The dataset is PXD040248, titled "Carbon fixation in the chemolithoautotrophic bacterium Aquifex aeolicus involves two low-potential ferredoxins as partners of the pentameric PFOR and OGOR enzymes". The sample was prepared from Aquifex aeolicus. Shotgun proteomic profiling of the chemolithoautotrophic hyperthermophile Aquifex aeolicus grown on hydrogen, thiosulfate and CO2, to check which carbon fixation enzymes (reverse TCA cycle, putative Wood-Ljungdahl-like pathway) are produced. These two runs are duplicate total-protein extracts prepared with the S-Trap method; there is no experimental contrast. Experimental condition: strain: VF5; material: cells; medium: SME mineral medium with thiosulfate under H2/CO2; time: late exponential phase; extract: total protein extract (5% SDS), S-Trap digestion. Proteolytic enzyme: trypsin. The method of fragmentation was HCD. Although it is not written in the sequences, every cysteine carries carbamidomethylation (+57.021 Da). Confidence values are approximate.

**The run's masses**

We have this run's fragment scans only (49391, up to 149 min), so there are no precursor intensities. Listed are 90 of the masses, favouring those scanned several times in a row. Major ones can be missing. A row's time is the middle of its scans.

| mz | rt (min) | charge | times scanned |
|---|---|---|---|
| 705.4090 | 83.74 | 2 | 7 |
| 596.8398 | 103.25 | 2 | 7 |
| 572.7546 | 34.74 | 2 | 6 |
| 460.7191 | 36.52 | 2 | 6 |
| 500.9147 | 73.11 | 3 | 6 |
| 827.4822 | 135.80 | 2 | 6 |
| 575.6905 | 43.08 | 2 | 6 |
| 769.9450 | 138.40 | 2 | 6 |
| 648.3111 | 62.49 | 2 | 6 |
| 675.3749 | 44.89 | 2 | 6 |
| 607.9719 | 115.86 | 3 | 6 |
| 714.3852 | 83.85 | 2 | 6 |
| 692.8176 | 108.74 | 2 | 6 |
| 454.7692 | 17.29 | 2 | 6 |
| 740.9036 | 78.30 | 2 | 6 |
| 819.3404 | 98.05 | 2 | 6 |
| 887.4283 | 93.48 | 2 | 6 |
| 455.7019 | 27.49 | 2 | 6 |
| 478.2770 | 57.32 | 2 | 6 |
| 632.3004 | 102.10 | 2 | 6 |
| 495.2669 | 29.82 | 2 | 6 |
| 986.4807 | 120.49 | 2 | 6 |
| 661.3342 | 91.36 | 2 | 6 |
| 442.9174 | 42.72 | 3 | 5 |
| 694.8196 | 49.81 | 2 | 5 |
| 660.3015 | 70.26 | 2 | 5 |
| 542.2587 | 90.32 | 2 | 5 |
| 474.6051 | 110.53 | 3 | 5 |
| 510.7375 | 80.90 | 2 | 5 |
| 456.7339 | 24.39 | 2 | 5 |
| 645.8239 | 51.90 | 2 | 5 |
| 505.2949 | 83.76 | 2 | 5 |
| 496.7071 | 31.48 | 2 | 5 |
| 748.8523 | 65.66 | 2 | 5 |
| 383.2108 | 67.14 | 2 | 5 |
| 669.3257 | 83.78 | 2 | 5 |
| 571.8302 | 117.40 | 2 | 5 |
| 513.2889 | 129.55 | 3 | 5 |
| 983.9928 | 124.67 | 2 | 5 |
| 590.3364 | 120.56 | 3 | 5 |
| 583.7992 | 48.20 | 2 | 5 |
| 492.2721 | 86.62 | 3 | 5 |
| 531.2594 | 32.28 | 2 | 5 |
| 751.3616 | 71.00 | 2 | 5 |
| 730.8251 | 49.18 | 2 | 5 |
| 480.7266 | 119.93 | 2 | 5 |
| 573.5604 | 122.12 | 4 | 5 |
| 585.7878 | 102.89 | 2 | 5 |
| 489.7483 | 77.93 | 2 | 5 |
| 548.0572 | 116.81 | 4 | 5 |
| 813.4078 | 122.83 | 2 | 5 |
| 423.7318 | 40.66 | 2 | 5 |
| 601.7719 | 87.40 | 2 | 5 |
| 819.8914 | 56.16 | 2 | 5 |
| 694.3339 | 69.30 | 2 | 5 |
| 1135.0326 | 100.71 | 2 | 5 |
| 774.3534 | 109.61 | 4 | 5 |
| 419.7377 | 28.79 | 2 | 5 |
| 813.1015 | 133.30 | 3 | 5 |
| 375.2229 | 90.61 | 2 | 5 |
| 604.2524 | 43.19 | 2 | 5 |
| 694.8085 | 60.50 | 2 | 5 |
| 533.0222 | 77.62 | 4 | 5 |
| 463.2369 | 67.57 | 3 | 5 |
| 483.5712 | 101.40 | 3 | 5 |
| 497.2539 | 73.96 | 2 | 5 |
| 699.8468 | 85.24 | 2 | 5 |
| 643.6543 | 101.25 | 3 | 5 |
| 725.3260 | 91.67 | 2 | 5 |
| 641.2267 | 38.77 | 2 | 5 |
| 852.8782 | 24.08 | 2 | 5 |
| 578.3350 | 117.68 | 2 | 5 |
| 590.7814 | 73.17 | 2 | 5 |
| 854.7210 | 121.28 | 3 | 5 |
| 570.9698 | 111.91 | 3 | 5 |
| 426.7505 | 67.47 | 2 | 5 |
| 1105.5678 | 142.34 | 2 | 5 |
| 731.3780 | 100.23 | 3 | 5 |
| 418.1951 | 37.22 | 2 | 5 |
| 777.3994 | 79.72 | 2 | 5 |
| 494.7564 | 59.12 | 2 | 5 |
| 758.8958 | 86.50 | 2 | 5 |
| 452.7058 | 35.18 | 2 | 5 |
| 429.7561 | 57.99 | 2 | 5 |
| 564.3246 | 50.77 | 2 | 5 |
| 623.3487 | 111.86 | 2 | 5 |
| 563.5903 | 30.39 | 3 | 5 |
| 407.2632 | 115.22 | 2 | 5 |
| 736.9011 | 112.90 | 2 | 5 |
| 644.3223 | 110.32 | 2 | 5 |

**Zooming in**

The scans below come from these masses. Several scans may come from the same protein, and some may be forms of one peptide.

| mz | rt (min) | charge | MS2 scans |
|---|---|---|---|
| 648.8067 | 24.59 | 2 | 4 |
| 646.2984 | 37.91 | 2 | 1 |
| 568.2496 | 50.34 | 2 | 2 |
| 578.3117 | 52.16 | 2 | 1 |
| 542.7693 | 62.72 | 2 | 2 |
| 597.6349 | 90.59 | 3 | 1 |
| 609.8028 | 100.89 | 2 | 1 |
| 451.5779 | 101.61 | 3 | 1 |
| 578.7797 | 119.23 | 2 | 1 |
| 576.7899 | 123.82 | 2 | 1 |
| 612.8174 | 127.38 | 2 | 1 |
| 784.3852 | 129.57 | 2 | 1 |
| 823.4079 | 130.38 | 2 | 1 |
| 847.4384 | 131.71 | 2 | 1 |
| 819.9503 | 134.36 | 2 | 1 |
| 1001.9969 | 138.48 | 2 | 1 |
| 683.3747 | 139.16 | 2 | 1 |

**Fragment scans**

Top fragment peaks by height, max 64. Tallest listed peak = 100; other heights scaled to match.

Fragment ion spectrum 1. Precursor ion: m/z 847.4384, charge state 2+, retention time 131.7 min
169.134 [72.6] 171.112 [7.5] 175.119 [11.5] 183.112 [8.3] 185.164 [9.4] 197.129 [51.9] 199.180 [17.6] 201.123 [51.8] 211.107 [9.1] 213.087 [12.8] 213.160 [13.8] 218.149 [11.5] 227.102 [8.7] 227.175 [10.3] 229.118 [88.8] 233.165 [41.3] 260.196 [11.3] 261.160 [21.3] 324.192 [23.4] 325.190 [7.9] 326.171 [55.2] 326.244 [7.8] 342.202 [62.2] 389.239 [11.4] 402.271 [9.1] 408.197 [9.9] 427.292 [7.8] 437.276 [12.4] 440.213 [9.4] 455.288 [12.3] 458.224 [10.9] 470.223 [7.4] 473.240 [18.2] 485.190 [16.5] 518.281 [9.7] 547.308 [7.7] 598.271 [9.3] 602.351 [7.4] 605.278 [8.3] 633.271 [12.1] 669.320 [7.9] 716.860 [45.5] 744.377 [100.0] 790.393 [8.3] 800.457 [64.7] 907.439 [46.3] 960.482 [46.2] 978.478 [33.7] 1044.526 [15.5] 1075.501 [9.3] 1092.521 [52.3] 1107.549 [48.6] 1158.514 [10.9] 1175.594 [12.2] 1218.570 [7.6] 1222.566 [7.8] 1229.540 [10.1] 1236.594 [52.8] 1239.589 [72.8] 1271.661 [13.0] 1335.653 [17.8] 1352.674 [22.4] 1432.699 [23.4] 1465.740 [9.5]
Matches: {"EVLLFNAYPEEELK": "99%"}
From: Hydrogenase regulation HoxX (hoxX, O67224)
Matched peaks: y2 at 260.20; y3 at 389.24; y4 at 518.28; y6 at 744.38; y7 at 907.44; y8 at 978.48; y9 at 1092.52; y10 at 1239.59; y11 at 1352.67; b2 at 229.12; b3 at 342.20; b4 at 455.29; b5 at 602.35; y9-NH3 at 1075.50; y10-NH3 at 1222.57; y11-NH3 at 1335.65; b2-H2O at 211.11; b3-H2O at 324.19; b4-H2O at 437.28; a2 at 201.12; a4 at 427.29; int VL-CO at 185.16; int LL-CO at 199.18; int VL at 213.16; int PE at 227.10; int LL at 227.18; int VLL at 326.24; int PEEE at 485.19; int PEEEL at 598.27
Another precursor seems to contribute: IFPVEFCPTAEALAK, charge 2, m/z 846.94; its peaks: y2 at 218.15; b2 at 261.16; y4 at 402.27; y9 at 960.48; y10 at 1107.55; y11 at 1236.59

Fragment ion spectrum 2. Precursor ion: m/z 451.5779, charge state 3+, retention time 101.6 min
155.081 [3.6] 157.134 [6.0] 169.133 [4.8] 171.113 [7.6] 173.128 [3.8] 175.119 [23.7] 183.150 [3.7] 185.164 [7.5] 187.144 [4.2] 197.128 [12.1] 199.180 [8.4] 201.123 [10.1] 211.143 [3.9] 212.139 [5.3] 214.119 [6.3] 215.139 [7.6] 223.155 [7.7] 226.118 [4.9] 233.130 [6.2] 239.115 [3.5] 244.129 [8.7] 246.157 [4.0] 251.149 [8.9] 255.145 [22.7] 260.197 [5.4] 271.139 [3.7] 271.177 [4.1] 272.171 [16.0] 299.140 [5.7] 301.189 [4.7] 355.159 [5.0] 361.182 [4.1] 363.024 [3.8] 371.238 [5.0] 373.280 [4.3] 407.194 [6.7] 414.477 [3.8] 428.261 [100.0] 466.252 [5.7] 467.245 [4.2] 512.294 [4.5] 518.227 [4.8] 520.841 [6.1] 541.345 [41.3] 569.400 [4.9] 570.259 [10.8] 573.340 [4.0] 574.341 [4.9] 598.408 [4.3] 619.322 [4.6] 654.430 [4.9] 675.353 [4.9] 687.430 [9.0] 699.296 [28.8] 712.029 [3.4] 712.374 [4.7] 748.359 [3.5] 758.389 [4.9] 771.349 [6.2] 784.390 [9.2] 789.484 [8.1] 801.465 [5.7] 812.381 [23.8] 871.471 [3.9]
Matches: {"KDYYEILGVPR": "99%"}
From: Chaperone protein DnaJ 2 (dnaJ2, O66921)
Matched peaks: y1 at 175.12; y2 at 272.17; y3 at 371.24; y4 at 428.26; y5 at 541.35; y5 2+ at 271.18; y6 at 654.43; b2 at 244.13; b3 at 407.19; b4 at 570.26; b5 at 699.30; b6 at 812.38; y2-NH3 at 255.15; b2-H2O at 226.12; a6 at 784.39; int VP-CO at 169.13; int LG at 171.11; int VP at 197.13

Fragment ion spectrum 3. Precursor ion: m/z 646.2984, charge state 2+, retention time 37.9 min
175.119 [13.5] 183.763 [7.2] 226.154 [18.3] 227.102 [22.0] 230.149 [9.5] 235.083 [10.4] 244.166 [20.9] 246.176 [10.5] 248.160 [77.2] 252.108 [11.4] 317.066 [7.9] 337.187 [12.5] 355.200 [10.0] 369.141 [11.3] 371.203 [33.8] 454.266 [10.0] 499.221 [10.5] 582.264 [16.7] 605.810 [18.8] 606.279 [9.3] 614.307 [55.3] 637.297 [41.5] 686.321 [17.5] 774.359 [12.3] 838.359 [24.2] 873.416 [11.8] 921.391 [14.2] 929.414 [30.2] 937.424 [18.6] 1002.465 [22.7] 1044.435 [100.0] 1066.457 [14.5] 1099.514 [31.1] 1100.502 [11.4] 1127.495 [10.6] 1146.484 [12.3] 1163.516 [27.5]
Matches: {"RVDWEQDDTK": "90%"}
From: Hydrogenase regulation HoxX (hoxX, O67224)
Matched peaks: y2 at 248.16; y5 at 606.28; y7 at 921.39; b3 at 371.20; b5 at 686.32; b7 at 929.41; b8 at 1044.44; y2-H2O at 230.15; parent-H2O 2+ at 637.30
Another precursor seems to contribute: KPEVSTAM[Oxidation]PCR, charge 2, m/z 646.31; its peaks: y1 at 175.12; b2 at 226.15; b3 at 355.20; b4 at 454.27; y8 at 937.42; y9 at 1066.46; y10 at 1163.52

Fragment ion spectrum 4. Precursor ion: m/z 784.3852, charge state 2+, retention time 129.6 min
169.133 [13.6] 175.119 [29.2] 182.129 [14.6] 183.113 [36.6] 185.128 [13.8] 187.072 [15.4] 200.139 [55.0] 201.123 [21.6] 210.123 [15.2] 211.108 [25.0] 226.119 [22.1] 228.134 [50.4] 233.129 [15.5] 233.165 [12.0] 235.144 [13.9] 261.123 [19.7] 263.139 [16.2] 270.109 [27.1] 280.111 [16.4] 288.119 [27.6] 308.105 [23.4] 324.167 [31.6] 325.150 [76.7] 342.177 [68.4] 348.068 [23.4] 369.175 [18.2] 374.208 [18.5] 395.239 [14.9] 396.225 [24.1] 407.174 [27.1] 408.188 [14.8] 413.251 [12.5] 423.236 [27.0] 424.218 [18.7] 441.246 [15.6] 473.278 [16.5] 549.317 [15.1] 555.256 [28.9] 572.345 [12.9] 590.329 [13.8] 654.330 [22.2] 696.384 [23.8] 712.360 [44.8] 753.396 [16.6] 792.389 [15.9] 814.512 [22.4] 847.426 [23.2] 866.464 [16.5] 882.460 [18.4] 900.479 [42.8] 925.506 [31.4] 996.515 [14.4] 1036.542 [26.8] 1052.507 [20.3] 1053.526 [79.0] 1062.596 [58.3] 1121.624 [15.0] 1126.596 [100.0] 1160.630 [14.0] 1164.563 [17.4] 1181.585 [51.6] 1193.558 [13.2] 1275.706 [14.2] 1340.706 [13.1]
Matches: {"GETVQGNWFFQVR": "99%"}
From: Chaperone protein DnaJ 2 (dnaJ2, O66921)
Matched peaks: y1 at 175.12; y4 at 549.32; y5 at 696.38; y6 at 882.46; y7 at 996.52; y8 at 1053.53; y9 at 1181.59; b2 at 187.07; b3 at 288.12; y9-NH3 at 1164.56; b3-H2O at 270.11; b4-H2O at 369.18
Another precursor seems to contribute: QVNVPYIVVFM[Oxidation]NK, charge 2, m/z 783.92; its peaks: b2 at 228.13; b3 at 342.18; y3 at 408.19; b4 at 441.25; y4 at 555.26; y5 at 654.33; y6 at 753.40; y9 at 1126.60

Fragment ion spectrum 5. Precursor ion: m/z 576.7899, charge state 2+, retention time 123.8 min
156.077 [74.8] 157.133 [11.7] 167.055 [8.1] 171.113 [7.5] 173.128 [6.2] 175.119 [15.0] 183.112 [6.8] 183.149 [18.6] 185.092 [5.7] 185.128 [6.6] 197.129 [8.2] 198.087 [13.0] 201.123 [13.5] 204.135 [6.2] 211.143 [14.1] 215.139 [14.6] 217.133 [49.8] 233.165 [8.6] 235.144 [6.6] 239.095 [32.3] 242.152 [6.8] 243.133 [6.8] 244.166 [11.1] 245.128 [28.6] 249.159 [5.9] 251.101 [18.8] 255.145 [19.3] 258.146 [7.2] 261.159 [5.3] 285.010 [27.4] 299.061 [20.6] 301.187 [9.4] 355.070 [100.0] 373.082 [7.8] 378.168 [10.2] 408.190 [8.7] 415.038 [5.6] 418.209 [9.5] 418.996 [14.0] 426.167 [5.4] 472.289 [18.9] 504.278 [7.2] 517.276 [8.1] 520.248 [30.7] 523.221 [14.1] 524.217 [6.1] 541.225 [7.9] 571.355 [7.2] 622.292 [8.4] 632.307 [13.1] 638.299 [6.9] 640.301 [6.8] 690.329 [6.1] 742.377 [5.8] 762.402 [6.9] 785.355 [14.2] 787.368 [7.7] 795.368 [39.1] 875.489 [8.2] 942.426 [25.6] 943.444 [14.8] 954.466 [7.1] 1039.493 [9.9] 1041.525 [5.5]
Matches: unidentified

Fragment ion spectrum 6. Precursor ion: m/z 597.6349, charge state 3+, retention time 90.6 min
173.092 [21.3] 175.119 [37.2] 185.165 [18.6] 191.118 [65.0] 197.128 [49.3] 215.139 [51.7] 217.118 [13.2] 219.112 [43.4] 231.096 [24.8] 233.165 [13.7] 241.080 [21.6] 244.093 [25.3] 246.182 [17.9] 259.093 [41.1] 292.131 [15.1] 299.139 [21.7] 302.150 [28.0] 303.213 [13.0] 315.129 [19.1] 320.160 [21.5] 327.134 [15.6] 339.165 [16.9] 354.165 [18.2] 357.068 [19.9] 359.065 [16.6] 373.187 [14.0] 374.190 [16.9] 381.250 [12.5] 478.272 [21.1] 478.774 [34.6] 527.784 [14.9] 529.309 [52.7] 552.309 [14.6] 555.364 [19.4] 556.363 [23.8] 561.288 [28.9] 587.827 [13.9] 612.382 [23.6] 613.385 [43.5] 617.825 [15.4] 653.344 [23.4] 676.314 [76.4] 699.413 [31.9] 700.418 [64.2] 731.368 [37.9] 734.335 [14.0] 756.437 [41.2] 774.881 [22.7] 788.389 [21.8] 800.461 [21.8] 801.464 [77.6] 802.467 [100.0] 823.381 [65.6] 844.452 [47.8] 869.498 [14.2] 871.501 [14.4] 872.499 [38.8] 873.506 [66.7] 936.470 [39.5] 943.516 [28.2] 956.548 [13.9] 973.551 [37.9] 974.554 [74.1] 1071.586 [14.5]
Matches: {"EINEAYQVLSDPEKR": "99%"}
From: Chaperone protein DnaJ 2 (dnaJ2, O66921)
Matched peaks: y1 at 175.12; y2 at 303.21; y4 at 529.31; y6 at 731.37; y7 at 844.45; y8 at 943.52; y9 at 1071.59; y10 2+ at 617.83; y11 2+ at 653.34; y13 2+ at 774.88; y9-NH3 2+ at 527.78; b3-H2O at 339.17; a2 at 215.14

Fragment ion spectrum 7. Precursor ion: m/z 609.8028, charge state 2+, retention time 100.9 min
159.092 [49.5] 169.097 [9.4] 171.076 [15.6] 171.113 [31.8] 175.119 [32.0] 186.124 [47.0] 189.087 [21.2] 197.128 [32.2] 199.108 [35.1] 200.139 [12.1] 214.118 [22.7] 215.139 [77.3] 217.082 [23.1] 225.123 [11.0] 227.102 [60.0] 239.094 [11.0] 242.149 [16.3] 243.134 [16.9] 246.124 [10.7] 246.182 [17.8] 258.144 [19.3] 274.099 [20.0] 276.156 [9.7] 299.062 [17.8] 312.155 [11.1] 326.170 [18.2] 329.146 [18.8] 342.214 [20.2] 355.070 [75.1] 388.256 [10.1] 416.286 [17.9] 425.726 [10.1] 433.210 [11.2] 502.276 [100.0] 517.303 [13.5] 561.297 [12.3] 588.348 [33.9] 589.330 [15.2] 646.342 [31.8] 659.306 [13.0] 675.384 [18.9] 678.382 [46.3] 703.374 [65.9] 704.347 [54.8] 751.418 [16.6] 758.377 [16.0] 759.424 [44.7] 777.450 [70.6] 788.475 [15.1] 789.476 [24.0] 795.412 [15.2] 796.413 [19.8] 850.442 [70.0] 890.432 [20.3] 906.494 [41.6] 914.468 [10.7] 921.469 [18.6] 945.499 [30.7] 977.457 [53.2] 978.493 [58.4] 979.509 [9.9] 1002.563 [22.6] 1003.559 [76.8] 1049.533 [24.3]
Matches: {"SGEWLEEIQK": "85%", "something unlisted": "15%"}
From: Hydrogenase regulation HoxX (hoxX, O67224)
Matched peaks: y3 at 388.26; y4 at 517.30; y5 at 646.34; y6 at 759.42; y7 at 945.50; b3 at 274.10; y2-NH3 at 258.14; imm W at 159.09

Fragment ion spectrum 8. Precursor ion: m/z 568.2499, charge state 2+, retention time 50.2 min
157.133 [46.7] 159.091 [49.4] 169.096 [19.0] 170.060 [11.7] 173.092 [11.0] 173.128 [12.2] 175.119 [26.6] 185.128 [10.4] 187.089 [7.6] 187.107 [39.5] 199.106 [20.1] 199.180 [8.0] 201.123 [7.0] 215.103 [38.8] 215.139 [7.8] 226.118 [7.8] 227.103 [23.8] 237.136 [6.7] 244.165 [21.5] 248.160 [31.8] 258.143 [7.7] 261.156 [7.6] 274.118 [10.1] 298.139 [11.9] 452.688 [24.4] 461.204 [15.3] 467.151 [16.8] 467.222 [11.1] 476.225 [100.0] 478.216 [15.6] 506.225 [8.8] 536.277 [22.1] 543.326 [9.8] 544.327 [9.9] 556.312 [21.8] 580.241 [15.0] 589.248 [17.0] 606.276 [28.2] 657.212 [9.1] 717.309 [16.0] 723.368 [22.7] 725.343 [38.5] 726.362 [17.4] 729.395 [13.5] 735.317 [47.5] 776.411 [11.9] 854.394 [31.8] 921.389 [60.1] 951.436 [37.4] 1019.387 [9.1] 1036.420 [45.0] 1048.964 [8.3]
Relative to scan 3, the neutral mass is about 156.10 Da lighter. Recurring here: scan 3's y2, y5 and y7. Moved by the same mass: scan 3's b3 to 215.10 (b2 here).
Matches: {"VDWEQDDTK": "99%"}
From: Hydrogenase regulation HoxX (hoxX, O67224)
Matched peaks: y2 at 248.16; y4 at 478.22; y5 at 606.28; y6 at 735.32; y7 at 921.39; y7 2+ at 461.20; y8 at 1036.42; b2 at 215.10; y5-NH3 at 589.25; y6-H2O at 717.31; y7-NH3 2+ at 452.69; y8-NH3 at 1019.39; a2 at 187.11; imm W at 159.09

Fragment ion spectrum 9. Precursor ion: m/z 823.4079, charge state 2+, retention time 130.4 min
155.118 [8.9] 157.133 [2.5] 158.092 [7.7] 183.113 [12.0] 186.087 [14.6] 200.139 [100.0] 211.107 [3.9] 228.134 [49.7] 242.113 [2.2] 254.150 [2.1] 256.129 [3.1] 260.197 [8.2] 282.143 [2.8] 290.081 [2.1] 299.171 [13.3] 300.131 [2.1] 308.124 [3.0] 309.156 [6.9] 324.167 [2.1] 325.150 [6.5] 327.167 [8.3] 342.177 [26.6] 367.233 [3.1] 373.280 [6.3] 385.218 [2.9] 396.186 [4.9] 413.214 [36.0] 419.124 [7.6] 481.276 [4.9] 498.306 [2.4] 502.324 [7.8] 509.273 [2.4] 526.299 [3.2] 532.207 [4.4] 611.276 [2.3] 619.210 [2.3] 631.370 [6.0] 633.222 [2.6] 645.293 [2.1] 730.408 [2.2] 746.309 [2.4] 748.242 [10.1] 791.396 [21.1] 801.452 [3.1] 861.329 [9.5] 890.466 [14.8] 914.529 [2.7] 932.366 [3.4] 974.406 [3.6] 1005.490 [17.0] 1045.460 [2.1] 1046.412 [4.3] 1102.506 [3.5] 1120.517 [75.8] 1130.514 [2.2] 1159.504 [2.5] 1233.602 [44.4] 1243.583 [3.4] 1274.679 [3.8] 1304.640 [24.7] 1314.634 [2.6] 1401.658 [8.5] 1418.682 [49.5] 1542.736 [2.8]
Matches: {"NINAIDDVCEEILK": "99%"}
From: Hydrogenase regulation HoxX (hoxX, O67224)
Matched peaks: y2 at 260.20; y3 at 373.28; y4 at 502.32; y5 at 631.37; y6 at 791.40; y7 at 890.47; y8 at 1005.49; y9 at 1120.52; y10 at 1233.60; y11 at 1304.64; y12 at 1418.68; b2 at 228.13; b3 at 342.18; b4 at 413.21; b5 at 526.30; y9-H2O at 1102.51; y12-NH3 at 1401.66; b2-NH3 at 211.11; b3-H2O at 324.17; b3-NH3 at 325.15; b4-NH3 at 396.19; b5-NH3 at 509.27; a2 at 200.14; a4 at 385.22; a5 at 498.31; int NA-CO at 158.09; int NA at 186.09; int CE at 290.08; int INA at 299.17; int CEE at 419.12; int CEEI at 532.21

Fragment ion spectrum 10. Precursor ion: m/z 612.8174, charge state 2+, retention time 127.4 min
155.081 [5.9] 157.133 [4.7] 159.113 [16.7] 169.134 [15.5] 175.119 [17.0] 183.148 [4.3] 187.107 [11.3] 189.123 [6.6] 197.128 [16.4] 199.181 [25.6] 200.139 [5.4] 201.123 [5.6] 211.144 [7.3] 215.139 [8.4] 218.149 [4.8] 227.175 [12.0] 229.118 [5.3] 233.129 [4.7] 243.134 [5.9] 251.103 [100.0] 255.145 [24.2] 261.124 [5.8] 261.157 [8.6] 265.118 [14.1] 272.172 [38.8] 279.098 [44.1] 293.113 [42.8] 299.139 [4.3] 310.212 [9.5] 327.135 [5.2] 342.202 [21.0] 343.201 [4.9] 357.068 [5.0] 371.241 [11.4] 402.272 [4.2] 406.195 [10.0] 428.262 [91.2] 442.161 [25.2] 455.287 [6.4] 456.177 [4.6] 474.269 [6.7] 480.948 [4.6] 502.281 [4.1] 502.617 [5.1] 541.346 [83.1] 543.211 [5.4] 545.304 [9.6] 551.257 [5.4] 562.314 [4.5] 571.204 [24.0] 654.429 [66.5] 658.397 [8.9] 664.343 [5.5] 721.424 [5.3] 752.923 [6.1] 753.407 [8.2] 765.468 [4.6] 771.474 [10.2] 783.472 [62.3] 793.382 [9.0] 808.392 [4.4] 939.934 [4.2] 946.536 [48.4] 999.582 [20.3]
Against scan 2, this peptide measures about 128.09 Da lighter. Shared peaks include that scan's y1, y2, y3, y4, y5 and y6. Shifted by that mass: that scan's b3 to 279.10 (b2 here), b4 to 442.16 (b3 here), b5 to 571.20 (b4 here).
Matches: {"DYYEILGVPR": "99%"}
From: Chaperone protein DnaJ 2 (dnaJ2, O66921)
Matched peaks: y1 at 175.12; y2 at 272.17; y3 at 371.24; y4 at 428.26; y5 at 541.35; y6 at 654.43; y7 at 783.47; y8 at 946.54; b2 at 279.10; b3 at 442.16; b4 at 571.20; y2-NH3 at 255.15; y7-H2O at 765.47; a2 at 251.10; a4 at 543.21; int VP-CO at 169.13; int VP at 197.13; int EI-CO at 215.14; int EI at 243.13; int YE-CO at 265.12; int YE at 293.11; int YY-CO at 299.14; int YY at 327.14; int YEI at 406.20; int YYE at 456.18
Another precursor seems to contribute: IIDLLIANVNK, charge 2, m/z 613.38; its peaks: b2 at 227.18; y2 at 261.16; b3 at 342.20; b4 at 455.29; y4 at 474.27; y5 at 545.30; y7 at 771.47; y9 at 999.58

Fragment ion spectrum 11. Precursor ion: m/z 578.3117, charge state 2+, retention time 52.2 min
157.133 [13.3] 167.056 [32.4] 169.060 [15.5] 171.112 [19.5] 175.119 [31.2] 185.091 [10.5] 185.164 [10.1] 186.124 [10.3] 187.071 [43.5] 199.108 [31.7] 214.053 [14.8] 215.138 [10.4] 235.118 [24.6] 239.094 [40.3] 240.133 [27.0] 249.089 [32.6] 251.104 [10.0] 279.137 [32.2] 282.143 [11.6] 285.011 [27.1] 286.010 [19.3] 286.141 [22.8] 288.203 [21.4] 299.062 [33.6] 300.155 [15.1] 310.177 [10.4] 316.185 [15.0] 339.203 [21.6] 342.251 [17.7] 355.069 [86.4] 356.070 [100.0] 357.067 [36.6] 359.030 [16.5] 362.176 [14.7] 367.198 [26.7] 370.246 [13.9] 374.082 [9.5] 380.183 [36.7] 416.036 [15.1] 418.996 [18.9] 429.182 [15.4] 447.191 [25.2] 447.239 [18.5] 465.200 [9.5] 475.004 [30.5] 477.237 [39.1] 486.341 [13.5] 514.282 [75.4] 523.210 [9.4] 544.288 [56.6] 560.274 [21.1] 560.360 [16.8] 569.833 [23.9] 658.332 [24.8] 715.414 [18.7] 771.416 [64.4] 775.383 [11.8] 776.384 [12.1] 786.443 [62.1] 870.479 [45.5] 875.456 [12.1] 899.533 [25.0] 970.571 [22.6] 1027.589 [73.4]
Matches: {"EGVVLNPHYK": "99%"}
From: Hydrogenase regulation HoxX (hoxX, O67224)
Matched peaks: y2 at 310.18; y3 at 447.24; y4 at 544.29; y5 at 658.33; y6 at 771.42; y7 at 870.48; b2 at 187.07; b3 at 286.14; b2-H2O at 169.06; b4-H2O at 367.20
Another precursor seems to contribute: KGAIANDVVIR, charge 2, m/z 578.35; its peaks: y1 at 175.12; b2 at 186.12; y2 at 288.20; b4 at 370.25; y4 at 486.34; y6 at 715.41; y7 at 786.44; y8 at 899.53; y9 at 970.57; y10 at 1027.59

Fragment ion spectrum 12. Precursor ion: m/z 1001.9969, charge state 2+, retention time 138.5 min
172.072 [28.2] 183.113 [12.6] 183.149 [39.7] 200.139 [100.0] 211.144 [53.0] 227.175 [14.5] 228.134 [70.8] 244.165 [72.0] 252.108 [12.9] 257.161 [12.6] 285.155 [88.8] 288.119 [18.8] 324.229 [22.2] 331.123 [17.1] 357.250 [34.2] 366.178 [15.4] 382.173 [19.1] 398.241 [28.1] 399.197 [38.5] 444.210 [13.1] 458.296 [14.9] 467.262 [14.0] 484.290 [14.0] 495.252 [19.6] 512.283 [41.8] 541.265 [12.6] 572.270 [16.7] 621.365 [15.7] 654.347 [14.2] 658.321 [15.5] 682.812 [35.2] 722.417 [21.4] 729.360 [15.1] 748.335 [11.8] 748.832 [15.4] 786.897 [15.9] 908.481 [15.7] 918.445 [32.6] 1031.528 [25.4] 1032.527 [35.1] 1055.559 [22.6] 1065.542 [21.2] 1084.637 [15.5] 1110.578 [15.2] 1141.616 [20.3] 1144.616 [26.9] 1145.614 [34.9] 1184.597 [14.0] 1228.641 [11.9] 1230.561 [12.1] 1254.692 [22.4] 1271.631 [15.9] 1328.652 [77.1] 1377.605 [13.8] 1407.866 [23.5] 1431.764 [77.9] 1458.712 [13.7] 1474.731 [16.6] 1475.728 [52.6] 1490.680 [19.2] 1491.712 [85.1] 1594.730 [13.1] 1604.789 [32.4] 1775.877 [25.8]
Matches: {"NIGNLYGSEFWTYTLPK": "99%"}
From: Hydrogenase regulation HoxX (hoxX, O67224)
Matched peaks: y2 at 244.17; y3 at 357.25; y4 at 458.30; y5 at 621.37; y6 at 722.42; y7 at 908.48; y8 at 1055.56; y9 at 1184.60; y10 at 1271.63; y11 at 1328.65; y12 at 1491.71; y13 at 1604.79; y15 at 1775.88; b2 at 228.13; b3 at 285.16; b4 at 399.20; b5 at 512.28; b4-NH3 at 382.17; b5-NH3 at 495.25; b6-NH3 at 658.32; a2 at 200.14; a3 at 257.16; a5 at 484.29; int GN at 172.07; int LP-CO at 183.15; int LP at 211.14; int IGNL at 398.24

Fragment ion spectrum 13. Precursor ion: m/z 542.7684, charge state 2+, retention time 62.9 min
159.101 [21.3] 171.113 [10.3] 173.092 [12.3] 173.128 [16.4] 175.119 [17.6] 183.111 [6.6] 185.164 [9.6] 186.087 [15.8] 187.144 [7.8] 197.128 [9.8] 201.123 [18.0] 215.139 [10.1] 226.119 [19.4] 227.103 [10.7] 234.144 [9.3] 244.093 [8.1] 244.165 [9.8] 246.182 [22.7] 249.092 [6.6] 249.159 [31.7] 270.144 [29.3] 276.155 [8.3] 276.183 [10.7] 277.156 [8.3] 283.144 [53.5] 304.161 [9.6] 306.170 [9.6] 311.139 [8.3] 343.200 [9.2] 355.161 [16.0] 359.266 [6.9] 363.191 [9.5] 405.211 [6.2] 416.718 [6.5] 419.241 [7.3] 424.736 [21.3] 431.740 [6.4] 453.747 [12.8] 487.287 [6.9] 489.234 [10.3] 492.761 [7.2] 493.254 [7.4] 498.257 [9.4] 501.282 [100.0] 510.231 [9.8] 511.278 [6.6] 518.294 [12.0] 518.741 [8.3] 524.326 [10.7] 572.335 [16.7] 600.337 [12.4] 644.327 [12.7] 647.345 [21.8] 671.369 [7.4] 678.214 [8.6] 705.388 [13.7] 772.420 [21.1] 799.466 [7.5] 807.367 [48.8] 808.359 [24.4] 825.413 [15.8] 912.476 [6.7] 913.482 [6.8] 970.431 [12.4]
Matches: {"LYCELTER picked at isotope +1": "90%"}
From: Hydrogenase regulation HoxX (hoxX, O67224)
Matched peaks: y1 at 175.12; y2 at 304.16; y3 at 405.21; y4 at 518.29; y5 at 647.35; y6 at 807.37; y7 at 970.43; b2 at 277.16; a2 at 249.16

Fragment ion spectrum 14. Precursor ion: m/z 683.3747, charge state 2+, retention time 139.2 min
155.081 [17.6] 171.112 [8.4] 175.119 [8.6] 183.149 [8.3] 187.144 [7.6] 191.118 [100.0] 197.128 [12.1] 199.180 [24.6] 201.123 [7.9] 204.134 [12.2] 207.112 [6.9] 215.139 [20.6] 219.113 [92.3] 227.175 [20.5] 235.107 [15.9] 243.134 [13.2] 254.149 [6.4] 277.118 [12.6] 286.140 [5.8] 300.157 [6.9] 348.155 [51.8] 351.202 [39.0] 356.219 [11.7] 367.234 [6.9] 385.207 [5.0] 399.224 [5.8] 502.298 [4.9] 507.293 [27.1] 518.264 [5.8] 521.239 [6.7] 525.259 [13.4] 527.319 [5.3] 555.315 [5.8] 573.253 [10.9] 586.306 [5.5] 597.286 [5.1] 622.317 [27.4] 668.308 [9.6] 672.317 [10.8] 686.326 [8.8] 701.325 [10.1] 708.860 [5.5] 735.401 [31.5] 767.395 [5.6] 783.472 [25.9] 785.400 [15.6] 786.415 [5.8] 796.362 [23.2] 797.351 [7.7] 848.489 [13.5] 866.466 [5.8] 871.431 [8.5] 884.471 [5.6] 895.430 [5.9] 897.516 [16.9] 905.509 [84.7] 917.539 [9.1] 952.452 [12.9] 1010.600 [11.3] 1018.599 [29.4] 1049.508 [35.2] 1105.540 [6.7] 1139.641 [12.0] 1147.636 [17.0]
Matches: {"AFEIGLIDGVFGK": "99%"}
From: Hydrogenase regulation HoxX (hoxX, O67224)
Matched peaks: y2 at 204.13; y3 at 351.20; y5 at 507.29; y6 at 622.32; y7 at 735.40; y8 at 848.49; y9 at 905.51; y10 at 1018.60; y11 at 1147.64; b2 at 219.11; b3 at 348.16; b5 at 518.26; a2 at 191.12; int IG at 171.11; int LI-CO at 199.18; int EI-CO at 215.14; int LI at 227.18; int EI at 243.13; int FE at 277.12; int IDG at 286.14; int EIG at 300.16; int IDGV at 385.21; int GLID at 399.22

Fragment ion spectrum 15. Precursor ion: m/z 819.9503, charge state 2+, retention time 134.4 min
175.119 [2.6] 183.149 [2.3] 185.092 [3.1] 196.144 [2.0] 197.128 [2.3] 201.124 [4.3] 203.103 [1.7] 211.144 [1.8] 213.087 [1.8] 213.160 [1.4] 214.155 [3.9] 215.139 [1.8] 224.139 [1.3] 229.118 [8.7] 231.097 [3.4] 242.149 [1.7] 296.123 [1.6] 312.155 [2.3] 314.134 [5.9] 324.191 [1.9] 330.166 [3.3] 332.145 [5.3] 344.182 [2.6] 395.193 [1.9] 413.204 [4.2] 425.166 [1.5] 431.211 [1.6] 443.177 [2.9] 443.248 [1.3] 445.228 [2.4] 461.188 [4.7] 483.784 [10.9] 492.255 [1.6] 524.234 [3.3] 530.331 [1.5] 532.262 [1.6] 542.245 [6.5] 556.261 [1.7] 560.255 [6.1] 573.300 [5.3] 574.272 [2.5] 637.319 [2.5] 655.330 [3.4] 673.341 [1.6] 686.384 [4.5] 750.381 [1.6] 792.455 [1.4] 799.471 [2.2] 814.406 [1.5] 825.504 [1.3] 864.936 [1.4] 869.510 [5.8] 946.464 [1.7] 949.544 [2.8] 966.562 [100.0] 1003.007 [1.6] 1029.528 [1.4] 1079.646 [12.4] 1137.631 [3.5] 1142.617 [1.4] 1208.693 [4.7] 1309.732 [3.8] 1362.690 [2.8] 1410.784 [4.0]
Matches: {"VETTEIPPIEEILR": "99%"}
From: Chaperone protein DnaJ 2 (dnaJ2, O66921)
Matched peaks: y1 at 175.12; y4 at 530.33; y7 at 869.51; y8 at 966.56; y8 2+ at 483.78; y9 at 1079.65; y10 at 1208.69; y11 at 1309.73; y12 at 1410.78; b2 at 229.12; b3 at 330.17; b4 at 431.21; b5 at 560.26; b6 at 673.34; y8-NH3 at 949.54; b3-H2O at 312.16; b4-H2O at 413.20; b5-H2O at 542.25; b6-H2O at 655.33; a2 at 201.12; a5 at 532.26; int IP-CO at 183.15; int TT-H2O at 185.09; int TT at 203.10; int IP at 211.14; int ET-H2O at 213.09; int ET at 231.10; int ETT-H2O at 314.13; int ETT at 332.15; int TEI at 344.18; int TTEI at 445.23; int ETTE at 461.19
Another precursor seems to contribute: QIVLIYAGTHGYLDDIPVESVR, charge 3, m/z 820.11; its peaks: b2 at 242.15; y6 at 686.38; y7 at 799.47; y9 at 1029.53; y12 at 1362.69

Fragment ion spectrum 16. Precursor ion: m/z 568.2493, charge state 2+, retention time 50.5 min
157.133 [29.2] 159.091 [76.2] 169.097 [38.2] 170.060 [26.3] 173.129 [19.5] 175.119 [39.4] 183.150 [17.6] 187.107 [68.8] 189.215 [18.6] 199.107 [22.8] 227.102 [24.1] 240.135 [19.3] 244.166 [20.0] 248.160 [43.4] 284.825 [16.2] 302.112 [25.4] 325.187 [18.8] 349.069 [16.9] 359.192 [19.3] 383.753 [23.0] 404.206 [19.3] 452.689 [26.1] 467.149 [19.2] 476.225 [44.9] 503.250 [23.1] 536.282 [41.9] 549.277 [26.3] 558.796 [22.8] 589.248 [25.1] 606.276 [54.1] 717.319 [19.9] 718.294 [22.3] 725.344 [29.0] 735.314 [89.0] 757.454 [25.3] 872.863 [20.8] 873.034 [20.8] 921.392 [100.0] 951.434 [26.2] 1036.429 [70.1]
The same precursor as scan 8 and at about the same time. Recurring here: scan 8's y2, y5, y6, y7 and y8.
Matches: {"VDWEQDDTK": "99%"}
From: Hydrogenase regulation HoxX (hoxX, O67224)
Matched peaks: y2 at 248.16; y5 at 606.28; y6 at 735.31; y7 at 921.39; y8 at 1036.43; y5-NH3 at 589.25; y6-NH3 at 718.29; y7-NH3 2+ at 452.69; a2 at 187.11; int DW at 302.11; imm W at 159.09

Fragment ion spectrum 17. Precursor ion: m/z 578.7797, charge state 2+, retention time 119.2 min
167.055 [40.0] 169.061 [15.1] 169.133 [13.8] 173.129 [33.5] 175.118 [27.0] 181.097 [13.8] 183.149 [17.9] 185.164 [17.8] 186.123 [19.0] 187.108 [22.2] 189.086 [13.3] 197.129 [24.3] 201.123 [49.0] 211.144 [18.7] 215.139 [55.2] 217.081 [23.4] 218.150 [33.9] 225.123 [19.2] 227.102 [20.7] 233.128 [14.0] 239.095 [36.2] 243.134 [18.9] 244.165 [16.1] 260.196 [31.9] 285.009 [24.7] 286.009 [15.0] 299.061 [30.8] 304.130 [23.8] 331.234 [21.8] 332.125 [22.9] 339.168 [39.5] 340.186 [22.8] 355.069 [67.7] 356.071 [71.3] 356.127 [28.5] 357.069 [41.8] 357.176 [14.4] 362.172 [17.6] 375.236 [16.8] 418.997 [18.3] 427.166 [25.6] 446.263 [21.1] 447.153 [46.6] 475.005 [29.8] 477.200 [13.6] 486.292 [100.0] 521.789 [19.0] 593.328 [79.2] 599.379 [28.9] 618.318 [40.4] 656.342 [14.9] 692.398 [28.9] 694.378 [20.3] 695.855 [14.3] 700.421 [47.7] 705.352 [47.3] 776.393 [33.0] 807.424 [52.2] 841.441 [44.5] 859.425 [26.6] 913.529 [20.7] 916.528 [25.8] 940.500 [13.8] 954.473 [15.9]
Matches: {"EGYDVFDIAK": "99%"}
From: Endolytic murein transglycosylase (mltG, O66972)
Matched peaks: y2 at 218.15; y3 at 331.23; y4 at 446.26; y5 at 593.33; y6 at 692.40; y7 at 807.42; y2-NH3 at 201.12; b2-H2O at 169.06; b3-H2O at 332.13; b4-H2O at 447.15
Another precursor seems to contribute: DFKPLEEVASGGELSR, charge 3, m/z 578.63; its peaks: y1 at 175.12; y3 at 375.24; y6 at 618.32; y7 at 705.35; y8 at 776.39; b7 at 859.43

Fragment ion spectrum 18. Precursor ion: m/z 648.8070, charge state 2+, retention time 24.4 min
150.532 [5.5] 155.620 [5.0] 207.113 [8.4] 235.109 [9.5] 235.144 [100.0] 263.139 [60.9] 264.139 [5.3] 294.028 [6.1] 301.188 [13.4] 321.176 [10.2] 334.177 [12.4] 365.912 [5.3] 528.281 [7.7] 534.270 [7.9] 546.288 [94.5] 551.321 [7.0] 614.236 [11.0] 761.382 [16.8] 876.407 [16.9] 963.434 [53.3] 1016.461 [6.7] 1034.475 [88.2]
Matches: {"VYASDSQPGASSK": "99%"}
From: Hydrogenase regulation HoxX (hoxX, O67224)
Matched peaks: y3 at 321.18; y6 at 546.29; y8 at 761.38; y9 at 876.41; y10 at 963.43; y11 at 1034.48; b2 at 263.14; b3 at 334.18; y6-H2O at 528.28; y11-H2O at 1016.46; a2 at 235.14; int YA-CO at 207.11; int YA at 235.11

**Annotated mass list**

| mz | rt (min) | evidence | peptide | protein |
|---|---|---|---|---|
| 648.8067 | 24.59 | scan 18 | VYASDSQPGASSK | hoxX |
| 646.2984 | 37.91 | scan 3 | RVDWEQDDTK | hoxX |
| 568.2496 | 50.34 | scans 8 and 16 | VDWEQDDTK | hoxX |
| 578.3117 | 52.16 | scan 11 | EGVVLNPHYK | hoxX |
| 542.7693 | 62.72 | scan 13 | LYCELTER picked at isotope +1 | hoxX |
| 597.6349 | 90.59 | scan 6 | EINEAYQVLSDPEKR | dnaJ2 |
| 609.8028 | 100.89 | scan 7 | SGEWLEEIQK | hoxX |
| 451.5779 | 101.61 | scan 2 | KDYYEILGVPR | dnaJ2 |
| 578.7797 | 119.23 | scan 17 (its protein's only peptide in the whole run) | EGYDVFDIAK | mltG (rests on one peptide) |
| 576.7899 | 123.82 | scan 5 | no label | - |
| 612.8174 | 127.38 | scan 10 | DYYEILGVPR | dnaJ2 |
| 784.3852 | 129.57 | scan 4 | GETVQGNWFFQVR | dnaJ2 |
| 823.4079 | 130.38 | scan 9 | NINAIDDVCEEILK | hoxX |
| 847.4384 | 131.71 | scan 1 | EVLLFNAYPEEELK | hoxX |
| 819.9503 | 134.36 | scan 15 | VETTEIPPIEEILR | dnaJ2 |
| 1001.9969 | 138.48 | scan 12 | NIGNLYGSEFWTYTLPK | hoxX |
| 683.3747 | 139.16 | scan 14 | AFEIGLIDGVFGK | hoxX |

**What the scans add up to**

- Scans 1, 3, 7, 8, 9, 11, 12, 13, 14, 16 and 18: 10 peptides of Hydrogenase regulation HoxX (hoxX, O67224). These scans cover residues 17-24, 174-183, 189-201, 206-219, 363-376, 408-434, 456-468 and 503-512 of its 562 residues.
- Scans 2, 4, 6, 10 and 15: 5 peptides of Chaperone protein DnaJ 2 (dnaJ2, O66921). These scans cover residues 7-17, 51-65, 85-98 and 179-191 of its 376 residues.